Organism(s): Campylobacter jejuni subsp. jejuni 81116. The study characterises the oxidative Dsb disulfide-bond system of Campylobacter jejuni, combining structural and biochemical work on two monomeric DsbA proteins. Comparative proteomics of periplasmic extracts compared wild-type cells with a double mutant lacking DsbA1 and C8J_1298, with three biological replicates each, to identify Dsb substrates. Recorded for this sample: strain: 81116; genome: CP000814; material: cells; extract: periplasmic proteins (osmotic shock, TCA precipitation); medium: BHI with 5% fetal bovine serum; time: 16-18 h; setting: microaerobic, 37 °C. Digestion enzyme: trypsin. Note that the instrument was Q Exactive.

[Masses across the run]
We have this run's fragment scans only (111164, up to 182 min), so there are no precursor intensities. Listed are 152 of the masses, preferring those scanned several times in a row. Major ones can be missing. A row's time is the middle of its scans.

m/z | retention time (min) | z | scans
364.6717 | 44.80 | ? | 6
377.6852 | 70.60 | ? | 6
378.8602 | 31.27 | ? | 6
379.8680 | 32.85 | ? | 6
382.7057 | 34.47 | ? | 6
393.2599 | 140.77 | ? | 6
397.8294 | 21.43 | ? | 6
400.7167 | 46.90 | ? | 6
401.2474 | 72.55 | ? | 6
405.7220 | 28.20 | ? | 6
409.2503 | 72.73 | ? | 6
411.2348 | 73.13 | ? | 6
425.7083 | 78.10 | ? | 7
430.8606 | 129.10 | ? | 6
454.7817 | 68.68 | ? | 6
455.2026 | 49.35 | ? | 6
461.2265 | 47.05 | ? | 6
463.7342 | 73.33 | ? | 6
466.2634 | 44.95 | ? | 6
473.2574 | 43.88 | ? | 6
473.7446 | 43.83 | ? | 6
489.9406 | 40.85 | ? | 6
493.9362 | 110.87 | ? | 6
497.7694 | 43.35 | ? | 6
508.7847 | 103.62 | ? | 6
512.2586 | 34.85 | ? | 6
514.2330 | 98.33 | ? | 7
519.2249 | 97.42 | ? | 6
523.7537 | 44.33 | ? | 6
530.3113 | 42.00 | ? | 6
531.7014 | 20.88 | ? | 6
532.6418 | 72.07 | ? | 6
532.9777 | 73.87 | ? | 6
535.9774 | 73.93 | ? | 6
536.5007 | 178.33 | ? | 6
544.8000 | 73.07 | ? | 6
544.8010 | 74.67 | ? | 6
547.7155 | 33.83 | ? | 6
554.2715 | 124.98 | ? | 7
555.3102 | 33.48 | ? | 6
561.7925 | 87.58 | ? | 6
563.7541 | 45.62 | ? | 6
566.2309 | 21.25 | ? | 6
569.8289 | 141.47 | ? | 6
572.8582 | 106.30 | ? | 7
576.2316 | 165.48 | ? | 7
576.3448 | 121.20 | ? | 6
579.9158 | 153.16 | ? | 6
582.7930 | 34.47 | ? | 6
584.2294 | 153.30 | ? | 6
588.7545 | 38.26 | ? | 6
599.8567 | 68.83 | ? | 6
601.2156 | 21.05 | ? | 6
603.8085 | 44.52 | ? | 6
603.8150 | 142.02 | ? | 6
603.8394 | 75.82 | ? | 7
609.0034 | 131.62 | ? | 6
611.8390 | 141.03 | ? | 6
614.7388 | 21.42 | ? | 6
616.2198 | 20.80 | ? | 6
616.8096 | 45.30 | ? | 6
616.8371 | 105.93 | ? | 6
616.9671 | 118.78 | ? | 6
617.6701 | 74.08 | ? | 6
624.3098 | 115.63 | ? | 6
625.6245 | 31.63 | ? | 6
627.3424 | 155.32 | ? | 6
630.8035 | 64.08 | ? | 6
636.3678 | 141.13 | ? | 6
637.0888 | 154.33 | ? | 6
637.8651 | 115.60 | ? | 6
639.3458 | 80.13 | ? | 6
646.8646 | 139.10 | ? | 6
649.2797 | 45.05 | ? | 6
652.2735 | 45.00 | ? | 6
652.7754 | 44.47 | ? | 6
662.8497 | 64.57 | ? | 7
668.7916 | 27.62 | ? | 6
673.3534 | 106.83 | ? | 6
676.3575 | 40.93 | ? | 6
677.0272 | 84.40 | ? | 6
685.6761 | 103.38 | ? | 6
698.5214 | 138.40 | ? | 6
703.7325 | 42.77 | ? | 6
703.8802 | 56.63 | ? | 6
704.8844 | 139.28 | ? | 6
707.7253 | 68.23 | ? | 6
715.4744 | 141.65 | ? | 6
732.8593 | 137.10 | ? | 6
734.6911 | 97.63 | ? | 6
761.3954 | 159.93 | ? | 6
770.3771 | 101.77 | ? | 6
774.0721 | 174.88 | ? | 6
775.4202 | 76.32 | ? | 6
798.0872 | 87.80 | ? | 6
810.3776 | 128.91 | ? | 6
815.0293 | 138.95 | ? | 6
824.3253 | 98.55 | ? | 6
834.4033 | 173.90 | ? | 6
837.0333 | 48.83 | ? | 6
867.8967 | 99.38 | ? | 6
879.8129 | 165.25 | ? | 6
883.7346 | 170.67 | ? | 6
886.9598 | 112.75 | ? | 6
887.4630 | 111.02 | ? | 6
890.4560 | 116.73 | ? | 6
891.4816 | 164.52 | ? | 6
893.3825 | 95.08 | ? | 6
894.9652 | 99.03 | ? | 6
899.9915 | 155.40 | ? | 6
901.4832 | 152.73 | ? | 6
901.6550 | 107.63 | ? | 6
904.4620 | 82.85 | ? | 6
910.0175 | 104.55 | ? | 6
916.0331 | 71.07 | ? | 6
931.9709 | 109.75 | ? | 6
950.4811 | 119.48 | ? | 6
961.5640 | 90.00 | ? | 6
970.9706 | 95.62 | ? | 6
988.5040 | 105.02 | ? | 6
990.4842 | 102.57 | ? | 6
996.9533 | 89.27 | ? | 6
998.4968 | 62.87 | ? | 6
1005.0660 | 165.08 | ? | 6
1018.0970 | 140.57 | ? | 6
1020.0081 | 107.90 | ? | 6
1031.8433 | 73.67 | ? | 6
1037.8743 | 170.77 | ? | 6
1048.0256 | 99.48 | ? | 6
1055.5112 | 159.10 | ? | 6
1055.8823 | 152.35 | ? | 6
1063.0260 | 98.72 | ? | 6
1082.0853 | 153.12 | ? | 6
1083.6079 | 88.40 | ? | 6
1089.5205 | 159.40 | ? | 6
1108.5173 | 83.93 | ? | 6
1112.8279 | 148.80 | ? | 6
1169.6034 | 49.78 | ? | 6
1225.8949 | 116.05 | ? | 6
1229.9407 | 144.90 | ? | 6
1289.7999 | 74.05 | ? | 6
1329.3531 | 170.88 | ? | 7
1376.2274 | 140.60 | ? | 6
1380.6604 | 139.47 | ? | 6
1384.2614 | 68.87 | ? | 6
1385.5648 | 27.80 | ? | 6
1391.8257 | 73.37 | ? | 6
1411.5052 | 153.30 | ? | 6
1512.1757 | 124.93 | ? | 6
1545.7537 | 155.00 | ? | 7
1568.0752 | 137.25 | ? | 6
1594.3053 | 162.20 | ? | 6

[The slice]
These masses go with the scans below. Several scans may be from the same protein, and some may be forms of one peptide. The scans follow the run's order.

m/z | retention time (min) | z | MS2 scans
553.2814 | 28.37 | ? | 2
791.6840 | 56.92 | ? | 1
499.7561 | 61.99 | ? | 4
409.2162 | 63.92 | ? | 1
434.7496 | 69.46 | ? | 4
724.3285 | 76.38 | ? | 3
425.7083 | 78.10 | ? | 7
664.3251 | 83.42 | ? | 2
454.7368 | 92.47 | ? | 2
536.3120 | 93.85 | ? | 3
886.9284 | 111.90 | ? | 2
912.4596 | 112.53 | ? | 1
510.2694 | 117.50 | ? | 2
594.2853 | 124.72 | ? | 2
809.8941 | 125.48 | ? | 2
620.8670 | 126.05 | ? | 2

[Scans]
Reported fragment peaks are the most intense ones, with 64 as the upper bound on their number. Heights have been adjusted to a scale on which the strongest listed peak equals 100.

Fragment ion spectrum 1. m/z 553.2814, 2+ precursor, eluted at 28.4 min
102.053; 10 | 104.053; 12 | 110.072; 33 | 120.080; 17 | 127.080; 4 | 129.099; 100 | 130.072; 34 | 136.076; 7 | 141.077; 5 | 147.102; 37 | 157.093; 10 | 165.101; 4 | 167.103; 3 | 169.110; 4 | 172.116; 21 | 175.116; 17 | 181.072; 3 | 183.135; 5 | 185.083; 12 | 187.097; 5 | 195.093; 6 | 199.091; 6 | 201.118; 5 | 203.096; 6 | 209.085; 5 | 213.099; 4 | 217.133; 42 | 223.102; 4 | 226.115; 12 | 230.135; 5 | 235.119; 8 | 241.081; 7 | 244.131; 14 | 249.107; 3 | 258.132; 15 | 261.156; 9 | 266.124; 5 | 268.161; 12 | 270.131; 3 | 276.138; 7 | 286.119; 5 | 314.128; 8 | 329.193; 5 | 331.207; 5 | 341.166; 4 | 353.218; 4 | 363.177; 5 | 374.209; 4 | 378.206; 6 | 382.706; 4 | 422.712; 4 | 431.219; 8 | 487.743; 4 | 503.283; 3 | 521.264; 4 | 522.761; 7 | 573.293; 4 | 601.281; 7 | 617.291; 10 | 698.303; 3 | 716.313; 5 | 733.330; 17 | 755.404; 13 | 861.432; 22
Shortlist:
- MIKDDELNK [0.65]
- other [0.35]
Source protein: Glutamate--tRNA ligase 1 (gltX1, A8FLQ4), if the peptide is right
Fragment matches: y2 = 261.156; y4 = 503.283; y6 = 733.330; y7 = 861.432; y7^2+ = 431.219; y2-NH3 = 244.131; y5-NH3 = 601.281; y6-NH3 = 716.313; imm(M) = 104.053

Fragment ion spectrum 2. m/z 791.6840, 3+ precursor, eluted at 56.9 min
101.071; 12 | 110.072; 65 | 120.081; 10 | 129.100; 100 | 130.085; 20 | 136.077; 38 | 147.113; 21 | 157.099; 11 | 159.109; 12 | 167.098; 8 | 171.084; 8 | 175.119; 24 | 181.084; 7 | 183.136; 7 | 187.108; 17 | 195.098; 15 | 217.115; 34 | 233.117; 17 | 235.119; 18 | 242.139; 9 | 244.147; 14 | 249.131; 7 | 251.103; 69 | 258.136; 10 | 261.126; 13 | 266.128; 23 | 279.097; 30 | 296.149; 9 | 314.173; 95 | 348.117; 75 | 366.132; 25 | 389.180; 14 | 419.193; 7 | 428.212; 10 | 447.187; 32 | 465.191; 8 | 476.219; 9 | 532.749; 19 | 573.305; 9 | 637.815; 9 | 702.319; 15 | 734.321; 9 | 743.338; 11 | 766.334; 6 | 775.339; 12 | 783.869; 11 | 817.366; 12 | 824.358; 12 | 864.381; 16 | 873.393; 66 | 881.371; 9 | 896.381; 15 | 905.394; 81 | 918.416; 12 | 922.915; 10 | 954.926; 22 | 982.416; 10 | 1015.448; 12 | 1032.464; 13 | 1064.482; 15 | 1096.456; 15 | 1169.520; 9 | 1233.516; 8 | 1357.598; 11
Shortlist:
- DYSVVPYQSTHNTGGTTM(+15.99)GADR [0.90]
Source protein: GMC family oxidoreductase (BLL34_07355, A0A5T1SA91)
Fragment matches: y1 = 175.119; y8 = 824.358; y9 = 881.371; y10 = 982.416; y11 = 1096.456; y12 = 1233.516; y17^2+ = 905.394; y18^2+ = 954.926; b2 = 279.097; b3 = 366.132; b4 = 465.191; b14^2+ = 775.339; y11-CH4SO = 1032.464; y12-CH4SO = 1169.520; y14-CH4SO = 1357.598; y17-CH4SO^2+ = 873.393; b3-H2O = 348.117; b4-H2O = 447.187; b14-H2O^2+ = 766.334; b17-NH3^2+ = 896.381; a2 = 251.103; internal SV = 187.108; internal PYQ = 389.180; imm(Q) = 101.071; imm(H) = 110.072; imm(Y) = 136.077

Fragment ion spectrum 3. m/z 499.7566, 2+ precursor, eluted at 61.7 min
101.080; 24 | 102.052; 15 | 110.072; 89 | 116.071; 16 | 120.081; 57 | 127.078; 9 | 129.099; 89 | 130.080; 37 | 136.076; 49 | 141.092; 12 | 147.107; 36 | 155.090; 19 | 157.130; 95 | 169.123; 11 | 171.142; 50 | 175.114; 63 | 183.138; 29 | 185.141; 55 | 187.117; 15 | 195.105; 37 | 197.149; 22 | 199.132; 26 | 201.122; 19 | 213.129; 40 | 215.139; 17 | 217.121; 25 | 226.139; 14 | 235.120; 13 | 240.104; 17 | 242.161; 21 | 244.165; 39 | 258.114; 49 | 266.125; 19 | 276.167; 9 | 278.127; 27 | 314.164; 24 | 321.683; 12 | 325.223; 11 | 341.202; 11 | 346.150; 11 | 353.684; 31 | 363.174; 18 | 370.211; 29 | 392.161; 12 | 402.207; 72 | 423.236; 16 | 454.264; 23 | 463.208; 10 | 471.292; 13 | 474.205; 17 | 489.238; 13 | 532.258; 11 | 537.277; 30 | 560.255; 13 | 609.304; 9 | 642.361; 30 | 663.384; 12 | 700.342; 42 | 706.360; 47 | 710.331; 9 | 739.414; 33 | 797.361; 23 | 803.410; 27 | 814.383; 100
Shortlist:
- ALNYNFTR [0.99]
Source protein: GMC family oxidoreductase (BLL34_07355, A0A5T1SA91)
Fragment matches: y2 = 276.167; y3 = 423.236; y4 = 537.277; y5 = 700.342; y6 = 814.383; y6-NH3 = 797.361; imm(F) = 120.081; imm(Y) = 136.076

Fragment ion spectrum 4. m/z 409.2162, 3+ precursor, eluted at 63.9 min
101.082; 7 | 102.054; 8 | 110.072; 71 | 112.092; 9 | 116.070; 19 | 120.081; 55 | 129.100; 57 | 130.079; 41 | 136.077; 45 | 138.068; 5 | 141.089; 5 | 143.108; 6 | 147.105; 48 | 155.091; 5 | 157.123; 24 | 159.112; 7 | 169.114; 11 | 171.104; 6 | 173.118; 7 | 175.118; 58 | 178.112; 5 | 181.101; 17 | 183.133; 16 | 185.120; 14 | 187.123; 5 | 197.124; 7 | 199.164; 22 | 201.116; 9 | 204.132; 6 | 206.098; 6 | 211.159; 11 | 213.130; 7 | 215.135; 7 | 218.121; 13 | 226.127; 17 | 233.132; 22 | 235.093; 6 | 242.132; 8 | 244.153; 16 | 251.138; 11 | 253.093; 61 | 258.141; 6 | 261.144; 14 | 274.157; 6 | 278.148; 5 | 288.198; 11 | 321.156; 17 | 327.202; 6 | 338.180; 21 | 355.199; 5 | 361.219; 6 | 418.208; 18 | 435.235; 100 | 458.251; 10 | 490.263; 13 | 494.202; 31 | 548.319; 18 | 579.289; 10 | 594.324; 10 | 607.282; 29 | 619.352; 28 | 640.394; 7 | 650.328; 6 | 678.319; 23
Shortlist:
- HDPSGLALPYR [0.99]
Source protein: GMC family oxidoreductase (BLL34_07355, A0A5T1SA91)
Fragment matches: y1 = 175.118; y2 = 338.180; y3 = 435.235; y3^2+ = 218.121; y4 = 548.319; y5 = 619.352; b2 = 253.093; b5 = 494.202; b6 = 607.282; b7 = 678.319; y2-NH3 = 321.156; y3-NH3 = 418.208; a6 = 579.289; a7 = 650.328; internal PSGL = 355.199; imm(H) = 110.072; imm(Y) = 136.077

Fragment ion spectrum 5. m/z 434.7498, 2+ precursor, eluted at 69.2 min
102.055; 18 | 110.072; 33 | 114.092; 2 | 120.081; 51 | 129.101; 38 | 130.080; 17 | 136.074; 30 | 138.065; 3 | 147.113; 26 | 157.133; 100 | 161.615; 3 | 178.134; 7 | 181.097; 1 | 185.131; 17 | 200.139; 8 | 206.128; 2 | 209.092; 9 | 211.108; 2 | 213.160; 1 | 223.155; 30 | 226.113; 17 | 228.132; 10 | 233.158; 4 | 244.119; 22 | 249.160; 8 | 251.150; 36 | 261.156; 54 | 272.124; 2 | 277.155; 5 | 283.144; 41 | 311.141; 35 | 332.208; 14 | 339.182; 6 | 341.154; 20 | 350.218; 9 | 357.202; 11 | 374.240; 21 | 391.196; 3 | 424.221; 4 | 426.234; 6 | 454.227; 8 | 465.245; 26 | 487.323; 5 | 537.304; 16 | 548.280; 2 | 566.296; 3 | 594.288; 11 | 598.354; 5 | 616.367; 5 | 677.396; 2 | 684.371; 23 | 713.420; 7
Shortlist:
- IAFYLNK [0.80]
- other [0.20]
Source protein: Lauroyl acyltransferase (CDX23_04340, A0A5T0XVB3), if the peptide is right
Fragment matches: y1 = 147.113; y2 = 261.156; y3 = 374.240; y4 = 537.304; y5 = 684.371; b2 = 185.131; y1-H2O = 129.101; a2 = 157.133; p-NH3^2+ = 426.234; internal LN-CO = 200.139; internal LN = 228.132; internal YL-CO = 249.160; internal YL = 277.155; internal FY-CO = 283.144; internal FY = 311.141; internal YLN = 391.196; internal FYL = 424.221; imm(F) = 120.081; imm(Y) = 136.074

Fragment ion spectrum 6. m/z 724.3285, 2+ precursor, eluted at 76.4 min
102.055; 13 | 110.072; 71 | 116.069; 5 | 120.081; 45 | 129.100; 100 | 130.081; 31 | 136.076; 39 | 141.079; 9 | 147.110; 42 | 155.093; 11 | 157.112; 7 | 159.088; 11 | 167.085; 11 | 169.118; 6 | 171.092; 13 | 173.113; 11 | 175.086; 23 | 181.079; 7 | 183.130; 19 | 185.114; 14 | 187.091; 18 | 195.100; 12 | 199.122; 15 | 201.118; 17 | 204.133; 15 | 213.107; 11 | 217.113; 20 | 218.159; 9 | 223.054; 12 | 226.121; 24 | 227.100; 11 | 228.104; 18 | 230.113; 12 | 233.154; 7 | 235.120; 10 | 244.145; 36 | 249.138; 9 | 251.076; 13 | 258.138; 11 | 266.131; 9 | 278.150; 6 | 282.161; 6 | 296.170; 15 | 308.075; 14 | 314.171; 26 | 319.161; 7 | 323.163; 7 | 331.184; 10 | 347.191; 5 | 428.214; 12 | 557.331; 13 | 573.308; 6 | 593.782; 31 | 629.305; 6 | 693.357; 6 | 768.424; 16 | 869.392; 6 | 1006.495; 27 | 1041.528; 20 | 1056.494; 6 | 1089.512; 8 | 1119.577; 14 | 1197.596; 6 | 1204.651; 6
Shortlist:
- TC(+45.99)GVSGEPNPLAEK [0.90]
Source protein: GMC family oxidoreductase (BLL34_07355, A0A5T1SA91)
Fragment matches: y1 = 147.110; y3 = 347.191; y5 = 557.331; y7 = 768.424; y10 = 1041.528; y12 = 1197.596; b3 = 308.075; y1-H2O = 129.100; a2 = 223.054; imm(E) = 102.055

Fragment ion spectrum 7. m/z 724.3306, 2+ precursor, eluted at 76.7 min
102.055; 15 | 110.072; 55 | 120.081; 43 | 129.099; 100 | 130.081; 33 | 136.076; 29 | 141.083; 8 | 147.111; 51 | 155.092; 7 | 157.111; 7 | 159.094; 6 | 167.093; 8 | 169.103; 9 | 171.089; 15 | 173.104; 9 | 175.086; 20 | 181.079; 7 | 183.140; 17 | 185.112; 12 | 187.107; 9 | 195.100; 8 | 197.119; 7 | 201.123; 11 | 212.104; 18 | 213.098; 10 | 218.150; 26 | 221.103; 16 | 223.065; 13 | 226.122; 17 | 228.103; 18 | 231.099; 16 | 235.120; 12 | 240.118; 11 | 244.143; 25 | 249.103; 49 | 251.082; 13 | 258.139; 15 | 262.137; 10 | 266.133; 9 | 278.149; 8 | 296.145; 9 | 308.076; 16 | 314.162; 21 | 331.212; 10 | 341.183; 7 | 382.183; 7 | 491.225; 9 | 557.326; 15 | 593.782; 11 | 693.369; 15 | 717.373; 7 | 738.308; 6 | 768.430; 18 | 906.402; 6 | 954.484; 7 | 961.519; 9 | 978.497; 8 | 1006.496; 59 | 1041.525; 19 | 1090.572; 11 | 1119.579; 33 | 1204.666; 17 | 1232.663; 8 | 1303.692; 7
Same precursor as scan 6 and at about the same time. The peaks in common include that scan's b3, y1, y5, y7 and y10.
Shortlist:
- TC(+45.99)GVSGEPNPLAEK [0.90]
Source protein: GMC family oxidoreductase (BLL34_07355, A0A5T1SA91)
Fragment matches: y1 = 147.111; y5 = 557.326; y7 = 768.430; y9 = 954.484; y10 = 1041.525; b3 = 308.076; imm(E) = 102.055

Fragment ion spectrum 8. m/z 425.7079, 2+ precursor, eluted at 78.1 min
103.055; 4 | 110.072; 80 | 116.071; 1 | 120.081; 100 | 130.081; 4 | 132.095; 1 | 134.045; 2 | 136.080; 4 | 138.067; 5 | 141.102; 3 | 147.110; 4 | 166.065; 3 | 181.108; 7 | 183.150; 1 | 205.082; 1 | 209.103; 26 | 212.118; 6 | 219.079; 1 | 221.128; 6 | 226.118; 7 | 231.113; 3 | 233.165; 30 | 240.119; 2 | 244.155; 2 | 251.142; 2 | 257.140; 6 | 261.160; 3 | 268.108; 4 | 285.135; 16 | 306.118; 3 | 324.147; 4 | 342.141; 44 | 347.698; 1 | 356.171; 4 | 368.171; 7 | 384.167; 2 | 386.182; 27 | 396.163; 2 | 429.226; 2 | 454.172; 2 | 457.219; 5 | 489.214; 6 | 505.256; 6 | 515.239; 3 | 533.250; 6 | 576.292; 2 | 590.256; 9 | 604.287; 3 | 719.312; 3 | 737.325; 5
Shortlist: unknown

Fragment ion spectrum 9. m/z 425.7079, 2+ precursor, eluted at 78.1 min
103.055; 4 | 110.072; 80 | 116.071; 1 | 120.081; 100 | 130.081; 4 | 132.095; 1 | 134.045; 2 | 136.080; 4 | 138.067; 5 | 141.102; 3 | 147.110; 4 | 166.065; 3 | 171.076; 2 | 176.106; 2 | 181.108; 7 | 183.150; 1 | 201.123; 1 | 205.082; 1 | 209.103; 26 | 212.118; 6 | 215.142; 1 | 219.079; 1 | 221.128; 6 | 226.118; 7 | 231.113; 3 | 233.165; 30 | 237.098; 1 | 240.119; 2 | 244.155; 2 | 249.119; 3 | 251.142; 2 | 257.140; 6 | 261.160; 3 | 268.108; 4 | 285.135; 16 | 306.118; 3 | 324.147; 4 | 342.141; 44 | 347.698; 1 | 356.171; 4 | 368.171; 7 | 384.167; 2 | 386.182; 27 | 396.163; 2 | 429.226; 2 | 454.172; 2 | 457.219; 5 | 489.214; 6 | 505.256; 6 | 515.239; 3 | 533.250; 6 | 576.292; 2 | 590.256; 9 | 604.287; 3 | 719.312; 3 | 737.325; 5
Shortlist: unidentified

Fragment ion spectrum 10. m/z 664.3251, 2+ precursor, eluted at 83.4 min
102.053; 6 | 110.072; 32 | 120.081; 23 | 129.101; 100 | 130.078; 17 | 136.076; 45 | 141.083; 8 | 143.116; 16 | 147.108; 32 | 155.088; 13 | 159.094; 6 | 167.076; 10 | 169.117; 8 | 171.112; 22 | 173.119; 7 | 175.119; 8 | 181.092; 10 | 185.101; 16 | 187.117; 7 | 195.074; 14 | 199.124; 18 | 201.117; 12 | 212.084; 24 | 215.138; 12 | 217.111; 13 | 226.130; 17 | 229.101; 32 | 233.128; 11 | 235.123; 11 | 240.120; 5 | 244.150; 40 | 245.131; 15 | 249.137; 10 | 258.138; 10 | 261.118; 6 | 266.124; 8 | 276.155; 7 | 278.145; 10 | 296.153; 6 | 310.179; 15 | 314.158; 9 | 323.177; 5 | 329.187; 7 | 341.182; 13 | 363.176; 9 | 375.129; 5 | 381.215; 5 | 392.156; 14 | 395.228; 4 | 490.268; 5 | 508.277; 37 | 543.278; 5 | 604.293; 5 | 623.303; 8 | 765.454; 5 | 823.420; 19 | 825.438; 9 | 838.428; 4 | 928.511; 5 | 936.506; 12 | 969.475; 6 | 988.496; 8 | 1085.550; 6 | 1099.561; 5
Shortlist:
- NNYLSLDPTYK [0.90]
Source protein: GMC family oxidoreductase (BLL34_07355, A0A5T1SA91)
Fragment matches: y2 = 310.179; y4 = 508.277; y5 = 623.303; y7 = 823.420; y8 = 936.506; y9 = 1099.561; b3 = 392.156; y1-H2O = 129.101; y4-H2O = 490.268; b3-NH3 = 375.129; imm(Y) = 136.076

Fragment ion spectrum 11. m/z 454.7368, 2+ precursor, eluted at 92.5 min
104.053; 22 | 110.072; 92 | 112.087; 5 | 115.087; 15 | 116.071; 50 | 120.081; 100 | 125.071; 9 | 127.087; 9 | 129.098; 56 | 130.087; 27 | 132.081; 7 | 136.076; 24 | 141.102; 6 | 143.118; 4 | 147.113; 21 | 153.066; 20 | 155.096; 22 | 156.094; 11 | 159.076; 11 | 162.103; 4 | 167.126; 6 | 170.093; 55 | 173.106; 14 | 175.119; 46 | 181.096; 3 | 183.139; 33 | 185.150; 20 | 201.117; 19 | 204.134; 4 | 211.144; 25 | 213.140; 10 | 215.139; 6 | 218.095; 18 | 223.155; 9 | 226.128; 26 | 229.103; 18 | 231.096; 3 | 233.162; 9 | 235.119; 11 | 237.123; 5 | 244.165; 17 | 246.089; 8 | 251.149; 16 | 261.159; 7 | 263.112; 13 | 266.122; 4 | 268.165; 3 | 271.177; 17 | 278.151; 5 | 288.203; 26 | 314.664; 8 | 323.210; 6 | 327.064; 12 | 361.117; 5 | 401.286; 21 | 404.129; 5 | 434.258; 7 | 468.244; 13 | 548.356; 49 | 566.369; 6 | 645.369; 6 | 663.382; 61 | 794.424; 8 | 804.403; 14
Shortlist:
- NMDFILR [0.99]
Source protein: Glutamate--tRNA ligase 1 (gltX1, A8FLQ4)
Fragment matches: y1 = 175.119; y2 = 288.203; y3 = 401.286; y4 = 548.356; y5 = 663.382; y6 = 794.424; b2 = 246.089; b3 = 361.117; y2-NH3 = 271.177; y5-H2O = 645.369; a2 = 218.095; imm(M) = 104.053; imm(R-NH3) = 112.087; imm(F) = 120.081

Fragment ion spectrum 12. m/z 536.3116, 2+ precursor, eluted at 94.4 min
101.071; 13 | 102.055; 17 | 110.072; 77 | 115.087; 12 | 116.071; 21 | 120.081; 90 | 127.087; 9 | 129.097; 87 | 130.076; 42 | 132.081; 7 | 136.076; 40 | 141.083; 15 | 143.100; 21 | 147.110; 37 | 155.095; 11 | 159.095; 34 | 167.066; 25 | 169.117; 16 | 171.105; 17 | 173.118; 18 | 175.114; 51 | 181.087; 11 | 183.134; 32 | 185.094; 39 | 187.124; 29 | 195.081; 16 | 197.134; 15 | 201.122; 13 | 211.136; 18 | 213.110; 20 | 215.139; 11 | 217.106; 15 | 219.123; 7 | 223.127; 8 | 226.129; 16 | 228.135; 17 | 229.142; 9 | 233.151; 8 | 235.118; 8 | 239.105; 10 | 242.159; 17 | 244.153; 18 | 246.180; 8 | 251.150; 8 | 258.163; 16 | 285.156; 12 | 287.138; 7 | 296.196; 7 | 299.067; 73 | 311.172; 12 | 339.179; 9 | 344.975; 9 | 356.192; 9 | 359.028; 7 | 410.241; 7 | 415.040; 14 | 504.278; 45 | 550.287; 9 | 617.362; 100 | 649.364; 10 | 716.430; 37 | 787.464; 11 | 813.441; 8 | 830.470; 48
Shortlist:
- AGLNVLSLER [0.90]
Source protein: GMC family oxidoreductase (BLL34_07355, A0A5T1SA91)
Fragment matches: y4 = 504.278; y5 = 617.362; y6 = 716.430; y7 = 830.470; b4 = 356.192; y2-NH3 = 287.138; y7-NH3 = 813.441; a2 = 101.071; imm(E) = 102.055

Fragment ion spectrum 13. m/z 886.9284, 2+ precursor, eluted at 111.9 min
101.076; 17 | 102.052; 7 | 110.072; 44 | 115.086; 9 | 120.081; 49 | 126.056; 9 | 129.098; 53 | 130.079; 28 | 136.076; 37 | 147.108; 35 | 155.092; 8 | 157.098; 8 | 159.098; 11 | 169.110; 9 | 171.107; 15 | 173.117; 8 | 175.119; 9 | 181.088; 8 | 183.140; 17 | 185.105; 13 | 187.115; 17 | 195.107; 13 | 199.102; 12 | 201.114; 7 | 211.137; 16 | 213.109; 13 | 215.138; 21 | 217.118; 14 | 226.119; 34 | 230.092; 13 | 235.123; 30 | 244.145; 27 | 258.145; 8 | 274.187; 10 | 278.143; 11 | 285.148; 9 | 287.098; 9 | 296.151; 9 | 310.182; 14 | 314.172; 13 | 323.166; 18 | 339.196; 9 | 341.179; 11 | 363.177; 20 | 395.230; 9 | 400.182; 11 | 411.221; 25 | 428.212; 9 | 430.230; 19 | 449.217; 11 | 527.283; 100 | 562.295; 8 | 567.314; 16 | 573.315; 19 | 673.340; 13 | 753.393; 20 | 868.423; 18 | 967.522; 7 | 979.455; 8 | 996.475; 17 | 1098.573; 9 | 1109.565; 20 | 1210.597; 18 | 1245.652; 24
Shortlist:
- LGNDYTLQDWGVTYK [0.99]
Source protein: GMC family oxidoreductase (BLL34_07355, A0A5T1SA91)
Fragment matches: y2 = 310.182; y3 = 411.221; y5 = 567.314; y6 = 753.393; y7 = 868.423; y8 = 996.475; y9 = 1109.565; y10 = 1210.597; b4 = 400.182; y8-NH3 = 979.455; imm(Y) = 136.076

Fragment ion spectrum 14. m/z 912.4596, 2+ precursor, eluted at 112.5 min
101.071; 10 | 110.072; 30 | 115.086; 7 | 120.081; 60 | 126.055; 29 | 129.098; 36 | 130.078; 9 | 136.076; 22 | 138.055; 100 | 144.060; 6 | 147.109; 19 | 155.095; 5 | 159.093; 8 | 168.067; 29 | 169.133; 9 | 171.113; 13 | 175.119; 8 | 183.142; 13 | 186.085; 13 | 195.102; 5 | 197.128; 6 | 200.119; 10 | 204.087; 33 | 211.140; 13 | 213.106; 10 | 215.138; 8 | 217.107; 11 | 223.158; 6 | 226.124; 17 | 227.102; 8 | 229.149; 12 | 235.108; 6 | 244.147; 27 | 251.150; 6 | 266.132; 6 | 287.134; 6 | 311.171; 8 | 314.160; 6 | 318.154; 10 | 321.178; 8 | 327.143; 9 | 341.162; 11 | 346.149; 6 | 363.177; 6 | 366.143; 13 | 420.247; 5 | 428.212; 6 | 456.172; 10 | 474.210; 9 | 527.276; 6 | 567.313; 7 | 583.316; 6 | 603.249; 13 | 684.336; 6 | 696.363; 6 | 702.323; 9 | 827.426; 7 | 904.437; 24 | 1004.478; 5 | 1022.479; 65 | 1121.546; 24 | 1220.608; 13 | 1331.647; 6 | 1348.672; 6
Shortlist:
- GLFSAQVVPNDEFVSSK [0.99]
Source protein: DUF7897 domain-containing protein (DVI03_05705, A0AAD2LMI2)
Fragment matches: y3 = 321.178; y4 = 420.247; y5 = 567.313; y6 = 696.363; y9 = 1022.479; y10 = 1121.546; y11 = 1220.608; y12 = 1348.672; b2 = 171.113; y9-H2O = 1004.478; y12-NH3 = 1331.647; internal SAQ = 287.134; internal VPN = 311.171; internal PNDE = 456.172; imm(Q) = 101.071; imm(F) = 120.081

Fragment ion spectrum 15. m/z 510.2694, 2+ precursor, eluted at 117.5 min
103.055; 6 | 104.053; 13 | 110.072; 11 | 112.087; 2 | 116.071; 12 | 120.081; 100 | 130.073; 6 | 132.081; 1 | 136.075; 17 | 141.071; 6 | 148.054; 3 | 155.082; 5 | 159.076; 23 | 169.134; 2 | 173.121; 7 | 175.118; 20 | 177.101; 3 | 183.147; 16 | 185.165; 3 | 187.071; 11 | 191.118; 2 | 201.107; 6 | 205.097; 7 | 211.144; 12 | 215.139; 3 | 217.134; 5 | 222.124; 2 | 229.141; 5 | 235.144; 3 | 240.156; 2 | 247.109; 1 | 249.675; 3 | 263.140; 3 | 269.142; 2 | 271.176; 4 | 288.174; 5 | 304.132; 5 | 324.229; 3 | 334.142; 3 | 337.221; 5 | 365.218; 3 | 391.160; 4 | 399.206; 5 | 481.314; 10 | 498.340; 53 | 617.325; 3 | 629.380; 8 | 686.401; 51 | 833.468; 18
Shortlist:
- DAFGMPLLR [0.50]
- DAFGMPILR [0.50]
Source protein: GMC family oxidoreductase (BLL34_07355, A0A5T1SA91)
Fragment matches under the best match: y1 = 175.118; y4 = 498.340; y4^2+ = 249.675; y5 = 629.380; y6 = 686.401; y7 = 833.468; b2 = 187.071; b3 = 334.142; b4 = 391.160; y2-NH3 = 271.176; y4-NH3 = 481.314; a2 = 159.076; internal FG-CO = 177.101; internal FG = 205.097; internal PL = 211.144; internal PLL = 324.229; internal GMPL = 399.206; imm(M) = 104.053; imm(R-NH3) = 112.087; imm(F) = 120.081

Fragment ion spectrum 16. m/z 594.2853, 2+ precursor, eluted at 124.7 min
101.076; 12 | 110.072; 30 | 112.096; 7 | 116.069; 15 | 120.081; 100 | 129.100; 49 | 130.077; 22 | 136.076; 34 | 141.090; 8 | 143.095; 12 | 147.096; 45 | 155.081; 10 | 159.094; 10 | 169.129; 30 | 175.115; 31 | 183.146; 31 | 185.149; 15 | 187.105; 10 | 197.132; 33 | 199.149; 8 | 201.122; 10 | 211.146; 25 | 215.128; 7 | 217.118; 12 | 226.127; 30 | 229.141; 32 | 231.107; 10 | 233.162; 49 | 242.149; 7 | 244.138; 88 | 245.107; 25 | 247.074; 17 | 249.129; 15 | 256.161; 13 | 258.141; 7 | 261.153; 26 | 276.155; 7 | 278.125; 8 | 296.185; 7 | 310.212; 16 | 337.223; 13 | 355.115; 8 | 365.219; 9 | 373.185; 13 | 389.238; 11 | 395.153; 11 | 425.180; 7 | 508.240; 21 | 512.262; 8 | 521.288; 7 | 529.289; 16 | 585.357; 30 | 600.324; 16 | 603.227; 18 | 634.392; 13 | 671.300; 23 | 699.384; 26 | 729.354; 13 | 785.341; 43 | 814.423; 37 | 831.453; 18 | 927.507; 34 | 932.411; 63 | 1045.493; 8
Shortlist:
- AAIFNYIC(+45.99)AR [0.50]
- AALFNYIC(+45.99)AR [0.50]
Source protein: Glutamate--tRNA ligase 1 (gltX1, A8FLQ4)
Fragment matches under the best match: y3 = 395.153; y4 = 508.240; y5 = 671.300; y6 = 785.341; y7 = 932.411; y8 = 1045.493; internal FNY = 425.180; imm(F) = 120.081; imm(Y) = 136.076

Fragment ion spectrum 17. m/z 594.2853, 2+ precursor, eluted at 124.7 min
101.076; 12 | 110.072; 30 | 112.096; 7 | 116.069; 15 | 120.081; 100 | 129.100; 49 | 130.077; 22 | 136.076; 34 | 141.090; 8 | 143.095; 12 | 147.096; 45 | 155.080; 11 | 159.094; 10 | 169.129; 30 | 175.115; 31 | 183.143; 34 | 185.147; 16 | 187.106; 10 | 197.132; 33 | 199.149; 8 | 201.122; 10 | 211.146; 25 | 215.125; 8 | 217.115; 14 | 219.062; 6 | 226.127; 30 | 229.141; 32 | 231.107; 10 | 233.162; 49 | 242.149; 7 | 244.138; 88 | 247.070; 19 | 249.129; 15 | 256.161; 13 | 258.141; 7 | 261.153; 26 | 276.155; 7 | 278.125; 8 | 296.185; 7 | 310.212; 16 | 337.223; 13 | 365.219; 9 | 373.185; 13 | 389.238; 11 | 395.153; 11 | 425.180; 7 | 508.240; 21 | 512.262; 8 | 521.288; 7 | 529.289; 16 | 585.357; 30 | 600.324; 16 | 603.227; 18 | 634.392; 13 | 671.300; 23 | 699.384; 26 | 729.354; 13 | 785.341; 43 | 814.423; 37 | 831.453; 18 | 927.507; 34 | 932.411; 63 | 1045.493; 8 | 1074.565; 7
Shortlist:
- AAIFNYIC(+45.99)AR [0.50]
- AALFNYIC(+45.99)AR [0.50]
Source protein: Glutamate--tRNA ligase 1 (gltX1, A8FLQ4)
Fragment matches under the best match: y3 = 395.153; y4 = 508.240; y5 = 671.300; y6 = 785.341; y7 = 932.411; y8 = 1045.493; internal FNY = 425.180; imm(F) = 120.081; imm(Y) = 136.076

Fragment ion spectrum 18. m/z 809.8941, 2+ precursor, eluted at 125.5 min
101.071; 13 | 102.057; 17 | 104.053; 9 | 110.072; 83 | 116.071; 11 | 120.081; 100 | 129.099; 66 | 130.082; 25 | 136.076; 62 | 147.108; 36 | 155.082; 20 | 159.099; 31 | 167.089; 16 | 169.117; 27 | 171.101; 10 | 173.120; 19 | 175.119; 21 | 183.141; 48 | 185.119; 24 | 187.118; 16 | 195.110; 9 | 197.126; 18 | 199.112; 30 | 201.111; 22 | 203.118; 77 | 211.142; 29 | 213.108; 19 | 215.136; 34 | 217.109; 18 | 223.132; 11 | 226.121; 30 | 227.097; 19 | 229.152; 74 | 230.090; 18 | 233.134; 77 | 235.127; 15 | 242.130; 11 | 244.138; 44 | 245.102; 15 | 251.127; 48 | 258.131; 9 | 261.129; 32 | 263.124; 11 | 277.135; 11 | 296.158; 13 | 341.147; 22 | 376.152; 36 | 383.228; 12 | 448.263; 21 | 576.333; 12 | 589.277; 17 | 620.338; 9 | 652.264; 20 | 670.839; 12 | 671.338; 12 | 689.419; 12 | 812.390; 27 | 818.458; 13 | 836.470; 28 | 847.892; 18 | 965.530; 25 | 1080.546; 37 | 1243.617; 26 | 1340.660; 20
Shortlist:
- FMPYDFEIQTLSK [0.99]
Source protein: GMC family oxidoreductase (BLL34_07355, A0A5T1SA91)
Fragment matches: y5 = 576.333; y6 = 689.419; y7 = 818.458; y8 = 965.530; y9 = 1080.546; y10 = 1243.617; y11 = 1340.660; y11^2+ = 670.839; imm(Q) = 101.071; imm(M) = 104.053; imm(F) = 120.081; imm(Y) = 136.076; y11^2+ M+1 = 671.338

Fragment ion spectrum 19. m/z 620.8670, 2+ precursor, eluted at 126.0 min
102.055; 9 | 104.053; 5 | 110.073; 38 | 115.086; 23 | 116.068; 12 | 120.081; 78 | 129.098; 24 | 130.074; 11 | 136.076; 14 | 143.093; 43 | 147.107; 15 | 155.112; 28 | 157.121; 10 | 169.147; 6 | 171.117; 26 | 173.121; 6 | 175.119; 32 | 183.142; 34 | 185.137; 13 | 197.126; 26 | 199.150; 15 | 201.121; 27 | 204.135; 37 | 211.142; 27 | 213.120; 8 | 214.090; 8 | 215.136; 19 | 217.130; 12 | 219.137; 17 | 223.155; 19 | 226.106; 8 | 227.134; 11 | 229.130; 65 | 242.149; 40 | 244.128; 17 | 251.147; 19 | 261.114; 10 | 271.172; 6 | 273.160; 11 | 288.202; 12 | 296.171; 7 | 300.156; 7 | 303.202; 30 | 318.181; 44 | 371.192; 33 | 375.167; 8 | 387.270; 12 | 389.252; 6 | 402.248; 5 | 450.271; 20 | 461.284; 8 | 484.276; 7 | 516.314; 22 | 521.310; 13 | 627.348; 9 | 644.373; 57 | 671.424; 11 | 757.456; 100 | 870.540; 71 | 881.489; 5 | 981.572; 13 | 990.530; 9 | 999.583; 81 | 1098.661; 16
Shortlist:
- AAVEILQEVLR [0.99]
Source protein: GTP 3',8-cyclase (moaA, A8FJX0)
Fragment matches: y1 = 175.119; y2 = 288.202; y3 = 387.270; y4 = 516.314; y5 = 644.373; y6 = 757.456; y7 = 870.540; y8 = 999.583; y9 = 1098.661; b3 = 242.149; b4 = 371.192; b5 = 484.276; y5-NH3 = 627.348; y8-H2O = 981.572; a2 = 115.086; internal AVE = 300.156; imm(E) = 102.055

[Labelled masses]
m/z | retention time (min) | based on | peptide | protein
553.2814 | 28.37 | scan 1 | MIKDDELNK (uncertain) | gltX1, if the peptide is right
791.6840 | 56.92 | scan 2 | DYSVVPYQSTHNTGGTTM(+15.99)GADR | GMC family oxidoreductase (A0A5T1SA91)
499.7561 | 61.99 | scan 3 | ALNYNFTR | GMC family oxidoreductase (A0A5T1SA91)
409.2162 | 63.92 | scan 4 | HDPSGLALPYR | GMC family oxidoreductase (A0A5T1SA91)
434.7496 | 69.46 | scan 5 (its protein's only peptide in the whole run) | IAFYLNK (uncertain) | Lauroyl acyltransferase (A0A5T0XVB3), if the peptide is right (rests on one peptide)
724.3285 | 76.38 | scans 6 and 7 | TC(+45.99)GVSGEPNPLAEK | GMC family oxidoreductase (A0A5T1SA91)
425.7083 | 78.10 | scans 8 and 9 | unknown | -
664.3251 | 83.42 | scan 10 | NNYLSLDPTYK | GMC family oxidoreductase (A0A5T1SA91)
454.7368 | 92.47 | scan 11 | NMDFILR | gltX1
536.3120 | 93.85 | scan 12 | AGLNVLSLER | GMC family oxidoreductase (A0A5T1SA91)
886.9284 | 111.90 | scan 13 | LGNDYTLQDWGVTYK | GMC family oxidoreductase (A0A5T1SA91)
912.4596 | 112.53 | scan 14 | GLFSAQVVPNDEFVSSK | DUF7897 domain-containing protein (A0AAD2LMI2)
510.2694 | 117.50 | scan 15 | DAFGMPLLR (I or L uncertain) | GMC family oxidoreductase (A0A5T1SA91)
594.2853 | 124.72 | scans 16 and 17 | AAIFNYIC(+45.99)AR (I or L uncertain) | gltX1
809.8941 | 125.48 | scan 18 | FMPYDFEIQTLSK | GMC family oxidoreductase (A0A5T1SA91)
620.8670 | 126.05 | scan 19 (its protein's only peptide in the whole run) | AAVEILQEVLR | moaA (rests on one peptide)

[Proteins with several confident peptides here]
- Scans 2, 3, 4, 6, 7, 10, 12, 13, 15 and 18: 9 peptides of GMC family oxidoreductase (BLL34_07355, A0A5T1SA91). These scans cover residues 29-38, 75-85, 110-122, 129-143, 155-168, 411-418, 433-452 and 493-514 of its 573 residues.
- Scans 11, 16 and 17: 2 peptides of Glutamate--tRNA ligase 1 (gltX1, A8FLQ4). These scans cover residues 19-28 and 31-37 of its 431 residues. Scan 1 may belong here too.